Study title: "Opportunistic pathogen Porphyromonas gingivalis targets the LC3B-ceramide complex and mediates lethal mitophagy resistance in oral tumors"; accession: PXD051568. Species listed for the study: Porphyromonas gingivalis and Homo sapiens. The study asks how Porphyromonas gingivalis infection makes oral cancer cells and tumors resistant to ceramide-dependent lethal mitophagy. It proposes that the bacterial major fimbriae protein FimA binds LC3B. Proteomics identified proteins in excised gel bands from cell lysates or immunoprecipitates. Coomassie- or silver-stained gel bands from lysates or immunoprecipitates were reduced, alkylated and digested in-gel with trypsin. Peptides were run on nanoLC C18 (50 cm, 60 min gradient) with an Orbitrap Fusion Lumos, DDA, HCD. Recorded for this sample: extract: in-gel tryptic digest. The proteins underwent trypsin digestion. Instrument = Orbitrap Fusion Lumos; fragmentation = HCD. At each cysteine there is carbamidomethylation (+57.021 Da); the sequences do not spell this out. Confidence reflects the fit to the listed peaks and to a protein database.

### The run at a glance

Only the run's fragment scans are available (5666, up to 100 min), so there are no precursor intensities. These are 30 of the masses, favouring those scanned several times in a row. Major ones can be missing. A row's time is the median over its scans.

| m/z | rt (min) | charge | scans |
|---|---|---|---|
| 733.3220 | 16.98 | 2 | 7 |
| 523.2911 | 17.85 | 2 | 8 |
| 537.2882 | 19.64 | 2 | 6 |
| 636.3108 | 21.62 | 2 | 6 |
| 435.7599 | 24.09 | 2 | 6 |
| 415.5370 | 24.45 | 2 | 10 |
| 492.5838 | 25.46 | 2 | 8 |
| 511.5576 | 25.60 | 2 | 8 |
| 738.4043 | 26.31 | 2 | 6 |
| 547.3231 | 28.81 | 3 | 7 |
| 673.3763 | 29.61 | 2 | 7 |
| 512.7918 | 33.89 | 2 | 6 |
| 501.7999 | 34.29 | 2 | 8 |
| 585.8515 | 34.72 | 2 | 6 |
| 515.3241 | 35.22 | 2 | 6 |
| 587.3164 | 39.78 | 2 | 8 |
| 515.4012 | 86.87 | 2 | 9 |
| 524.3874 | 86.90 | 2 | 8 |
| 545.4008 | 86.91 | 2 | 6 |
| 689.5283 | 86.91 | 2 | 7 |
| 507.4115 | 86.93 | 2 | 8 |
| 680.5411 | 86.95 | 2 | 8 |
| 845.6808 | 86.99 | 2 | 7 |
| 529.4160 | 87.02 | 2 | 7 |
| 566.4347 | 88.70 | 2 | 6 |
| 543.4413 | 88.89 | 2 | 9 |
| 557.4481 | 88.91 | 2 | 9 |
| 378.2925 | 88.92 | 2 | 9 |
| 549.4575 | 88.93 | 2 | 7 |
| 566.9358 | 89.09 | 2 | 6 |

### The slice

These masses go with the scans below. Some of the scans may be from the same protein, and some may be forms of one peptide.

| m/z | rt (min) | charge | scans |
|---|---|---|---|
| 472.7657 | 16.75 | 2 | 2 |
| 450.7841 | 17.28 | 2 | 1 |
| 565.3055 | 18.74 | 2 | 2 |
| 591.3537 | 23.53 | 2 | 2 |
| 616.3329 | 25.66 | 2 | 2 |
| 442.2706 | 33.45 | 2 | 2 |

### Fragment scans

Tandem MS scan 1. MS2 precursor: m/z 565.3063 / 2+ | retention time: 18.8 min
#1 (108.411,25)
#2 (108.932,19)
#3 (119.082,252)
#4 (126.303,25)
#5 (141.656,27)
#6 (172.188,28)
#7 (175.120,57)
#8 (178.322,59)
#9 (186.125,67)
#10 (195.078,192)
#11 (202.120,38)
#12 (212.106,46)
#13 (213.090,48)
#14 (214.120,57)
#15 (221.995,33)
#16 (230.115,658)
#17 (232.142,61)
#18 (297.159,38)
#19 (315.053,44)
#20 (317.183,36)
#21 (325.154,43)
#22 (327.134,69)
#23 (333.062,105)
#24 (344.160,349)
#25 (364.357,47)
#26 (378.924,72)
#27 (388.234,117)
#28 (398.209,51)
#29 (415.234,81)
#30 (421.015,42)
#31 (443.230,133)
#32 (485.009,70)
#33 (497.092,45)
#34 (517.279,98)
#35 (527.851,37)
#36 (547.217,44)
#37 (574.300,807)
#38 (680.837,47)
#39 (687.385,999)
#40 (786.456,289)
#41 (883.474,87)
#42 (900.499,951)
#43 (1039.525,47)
Top hit: TQNVLGEK[+27.9949]GR
ID confidence: 90%
Identified fragments: 175.120 y(1), 232.142 y(2), 388.234 y(3), 517.279 y(4), 574.300 y(5), 687.385 y(6), 786.456 y(7), 900.499 y(8), 230.115 b(2), 344.160 b(3), 443.230 b(4), 883.474 y(8)-NH3, 212.106 b(2)-H2O, 213.090 b(2)-NH3, 327.134 b(3)-NH3, 202.120 a(2), 415.234 a(4), 186.125 NV-CO internal, 214.120 NV internal

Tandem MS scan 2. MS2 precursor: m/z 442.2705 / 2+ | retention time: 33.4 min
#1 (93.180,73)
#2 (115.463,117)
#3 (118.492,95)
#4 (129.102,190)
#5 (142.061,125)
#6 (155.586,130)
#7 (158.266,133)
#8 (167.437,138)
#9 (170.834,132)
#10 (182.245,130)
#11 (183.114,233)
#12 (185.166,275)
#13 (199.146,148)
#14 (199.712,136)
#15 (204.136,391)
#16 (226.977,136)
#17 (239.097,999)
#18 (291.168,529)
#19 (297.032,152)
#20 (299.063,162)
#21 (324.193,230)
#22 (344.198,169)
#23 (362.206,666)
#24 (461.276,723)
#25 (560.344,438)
Top hit: [-17.0265]-QVIVVASGK
ID confidence: 99%
Identified fragments: 204.136 y(2), 291.168 y(3), 362.206 y(4), 461.276 y(5), 560.344 y(6), 324.193 b(3), 129.102 y(1)-H2O, 344.198 y(4)-H2O, 183.114 a(2), 199.146 VV internal

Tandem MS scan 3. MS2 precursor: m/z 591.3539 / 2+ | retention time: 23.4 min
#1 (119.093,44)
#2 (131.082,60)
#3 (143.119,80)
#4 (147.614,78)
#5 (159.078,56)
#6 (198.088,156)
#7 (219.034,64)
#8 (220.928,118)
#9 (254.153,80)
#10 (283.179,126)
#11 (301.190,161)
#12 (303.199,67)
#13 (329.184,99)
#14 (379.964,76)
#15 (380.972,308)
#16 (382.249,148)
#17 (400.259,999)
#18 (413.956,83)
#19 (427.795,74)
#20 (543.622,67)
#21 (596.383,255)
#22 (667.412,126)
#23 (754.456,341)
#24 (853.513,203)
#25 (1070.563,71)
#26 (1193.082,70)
Top hit: GTGIVSAPVPK[+27.9949]K
ID confidence: 80%
Next best: GTGIVSAPVPKK[+27.9949] (confidence 10%)
Localization is not certain.
Identified fragments for the leading candidate: 303.199 y(2), 400.259 y(3), 596.383 y(5), 667.412 y(6), 754.456 y(7), 853.513 y(8), 159.078 b(2), 329.184 b(4), 382.249 y(3)-H2O, 198.088 b(3)-H2O, 131.082 a(2), 301.190 a(4), 254.153 PK[+27.9949] internal

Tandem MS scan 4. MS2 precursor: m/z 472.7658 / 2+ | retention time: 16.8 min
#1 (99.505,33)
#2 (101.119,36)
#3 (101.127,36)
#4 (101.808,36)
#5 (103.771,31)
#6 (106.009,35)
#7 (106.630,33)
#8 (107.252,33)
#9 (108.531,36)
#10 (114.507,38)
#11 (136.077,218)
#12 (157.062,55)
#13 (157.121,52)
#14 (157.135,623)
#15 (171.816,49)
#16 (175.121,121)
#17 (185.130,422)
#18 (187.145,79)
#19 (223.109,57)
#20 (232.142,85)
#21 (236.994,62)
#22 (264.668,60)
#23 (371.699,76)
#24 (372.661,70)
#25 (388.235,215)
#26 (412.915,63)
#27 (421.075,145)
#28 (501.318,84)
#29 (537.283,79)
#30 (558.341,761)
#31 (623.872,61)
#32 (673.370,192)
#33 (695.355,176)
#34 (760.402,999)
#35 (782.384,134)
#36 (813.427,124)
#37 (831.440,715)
Top hit: IASDGLK[+27.9949]GR
ID confidence: 90%
Identified fragments: 175.121 y(1), 232.142 y(2), 388.235 y(3), 501.318 y(4), 558.341 y(5), 673.370 y(6), 760.402 y(7), 831.440 y(8), 185.130 b(2), 371.699 y(7)-H2O 2+, 813.427 y(8)-H2O, 157.135 a(2)

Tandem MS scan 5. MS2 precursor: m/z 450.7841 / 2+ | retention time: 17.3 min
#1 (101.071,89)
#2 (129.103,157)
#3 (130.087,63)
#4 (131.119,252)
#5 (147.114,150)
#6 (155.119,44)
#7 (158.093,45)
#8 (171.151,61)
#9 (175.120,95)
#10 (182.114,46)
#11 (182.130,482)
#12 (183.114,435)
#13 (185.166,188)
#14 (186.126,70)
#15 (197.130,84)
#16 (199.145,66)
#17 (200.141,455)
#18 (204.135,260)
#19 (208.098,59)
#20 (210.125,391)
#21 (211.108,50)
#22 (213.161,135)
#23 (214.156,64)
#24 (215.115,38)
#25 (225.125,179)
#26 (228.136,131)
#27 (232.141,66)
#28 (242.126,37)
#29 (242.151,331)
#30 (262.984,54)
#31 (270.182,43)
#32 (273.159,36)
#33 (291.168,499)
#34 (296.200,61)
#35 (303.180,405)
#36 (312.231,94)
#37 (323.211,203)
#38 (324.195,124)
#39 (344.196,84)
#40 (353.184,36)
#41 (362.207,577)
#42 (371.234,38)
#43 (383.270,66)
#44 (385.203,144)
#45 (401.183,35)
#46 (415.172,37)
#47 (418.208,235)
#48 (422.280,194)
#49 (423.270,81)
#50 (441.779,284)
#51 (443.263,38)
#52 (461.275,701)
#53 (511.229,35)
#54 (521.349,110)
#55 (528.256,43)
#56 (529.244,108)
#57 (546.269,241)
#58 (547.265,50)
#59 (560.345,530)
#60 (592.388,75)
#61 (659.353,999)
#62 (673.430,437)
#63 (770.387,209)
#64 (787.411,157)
Compared with scan 2, the neutral mass is about 17.03 Da heavier. The peaks in common include that scan's y(2), y(3), y(4), y(5) and y(6).
Top hit: QVIVVASGK
ID confidence: 99%
Identified fragments: 147.114 y(1), 204.135 y(2), 291.168 y(3), 362.207 y(4), 461.275 y(5), 560.345 y(6), 673.430 y(7), 228.136 b(2), 129.103 y(1)-H2O, 130.087 y(1)-NH3, 186.126 y(2)-H2O, 273.159 y(3)-H2O, 344.196 y(4)-H2O, 443.263 y(5)-H2O, 210.125 b(2)-H2O, 211.108 b(2)-NH3, 323.211 b(3)-H2O, 324.195 b(3)-NH3, 422.280 b(4)-H2O, 521.349 b(5)-H2O, 592.388 b(6)-H2O, 101.071 a(1), 200.141 a(2), 441.779 parent-H2O 2+, 171.151 VV-CO internal, 185.166 VI-CO internal, 199.145 VV internal, 213.161 VI internal, 270.182 VVA internal, 312.231 VIV internal, 383.270 IVVA internal

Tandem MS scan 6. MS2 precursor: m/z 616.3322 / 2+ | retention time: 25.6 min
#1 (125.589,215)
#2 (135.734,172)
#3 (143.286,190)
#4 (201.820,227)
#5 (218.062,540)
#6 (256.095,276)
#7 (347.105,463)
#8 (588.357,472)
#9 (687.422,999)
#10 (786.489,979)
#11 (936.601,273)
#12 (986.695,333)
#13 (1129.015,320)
Top hit: GCEVVVSGK[+27.9949]LR
ID confidence: 45%
Next best: GCEVVVS[+27.9949]GKLR (confidence 40%)
Localization is not certain.
Identified fragments for the leading candidate: 588.357 y(5), 687.422 y(6), 786.489 y(7), 218.062 b(2), 347.105 b(3)

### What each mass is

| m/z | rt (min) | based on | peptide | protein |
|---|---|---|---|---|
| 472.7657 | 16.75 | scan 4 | IASDGLK[+27.9949]GR | RPS3A |
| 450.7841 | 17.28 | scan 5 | QVIVVASGK | NUBPL |
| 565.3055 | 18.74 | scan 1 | TQNVLGEK[+27.9949]GR | RPS3 |
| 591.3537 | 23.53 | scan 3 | GTGIVSAPVPK[+27.9949]K (site uncertain) | RPS2 |
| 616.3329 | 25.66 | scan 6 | GCEVVVSGK[+27.9949]LR (site uncertain) | RPS3 |
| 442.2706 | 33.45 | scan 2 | [-17.0265]-QVIVVASGK | NUBPL |

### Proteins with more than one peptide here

- Scans 1 and 6: 2 peptides of Small ribosomal subunit protein uS3 (RPS3, P23396). These scans cover residues 55-64 and 133-143 of its 243 residues.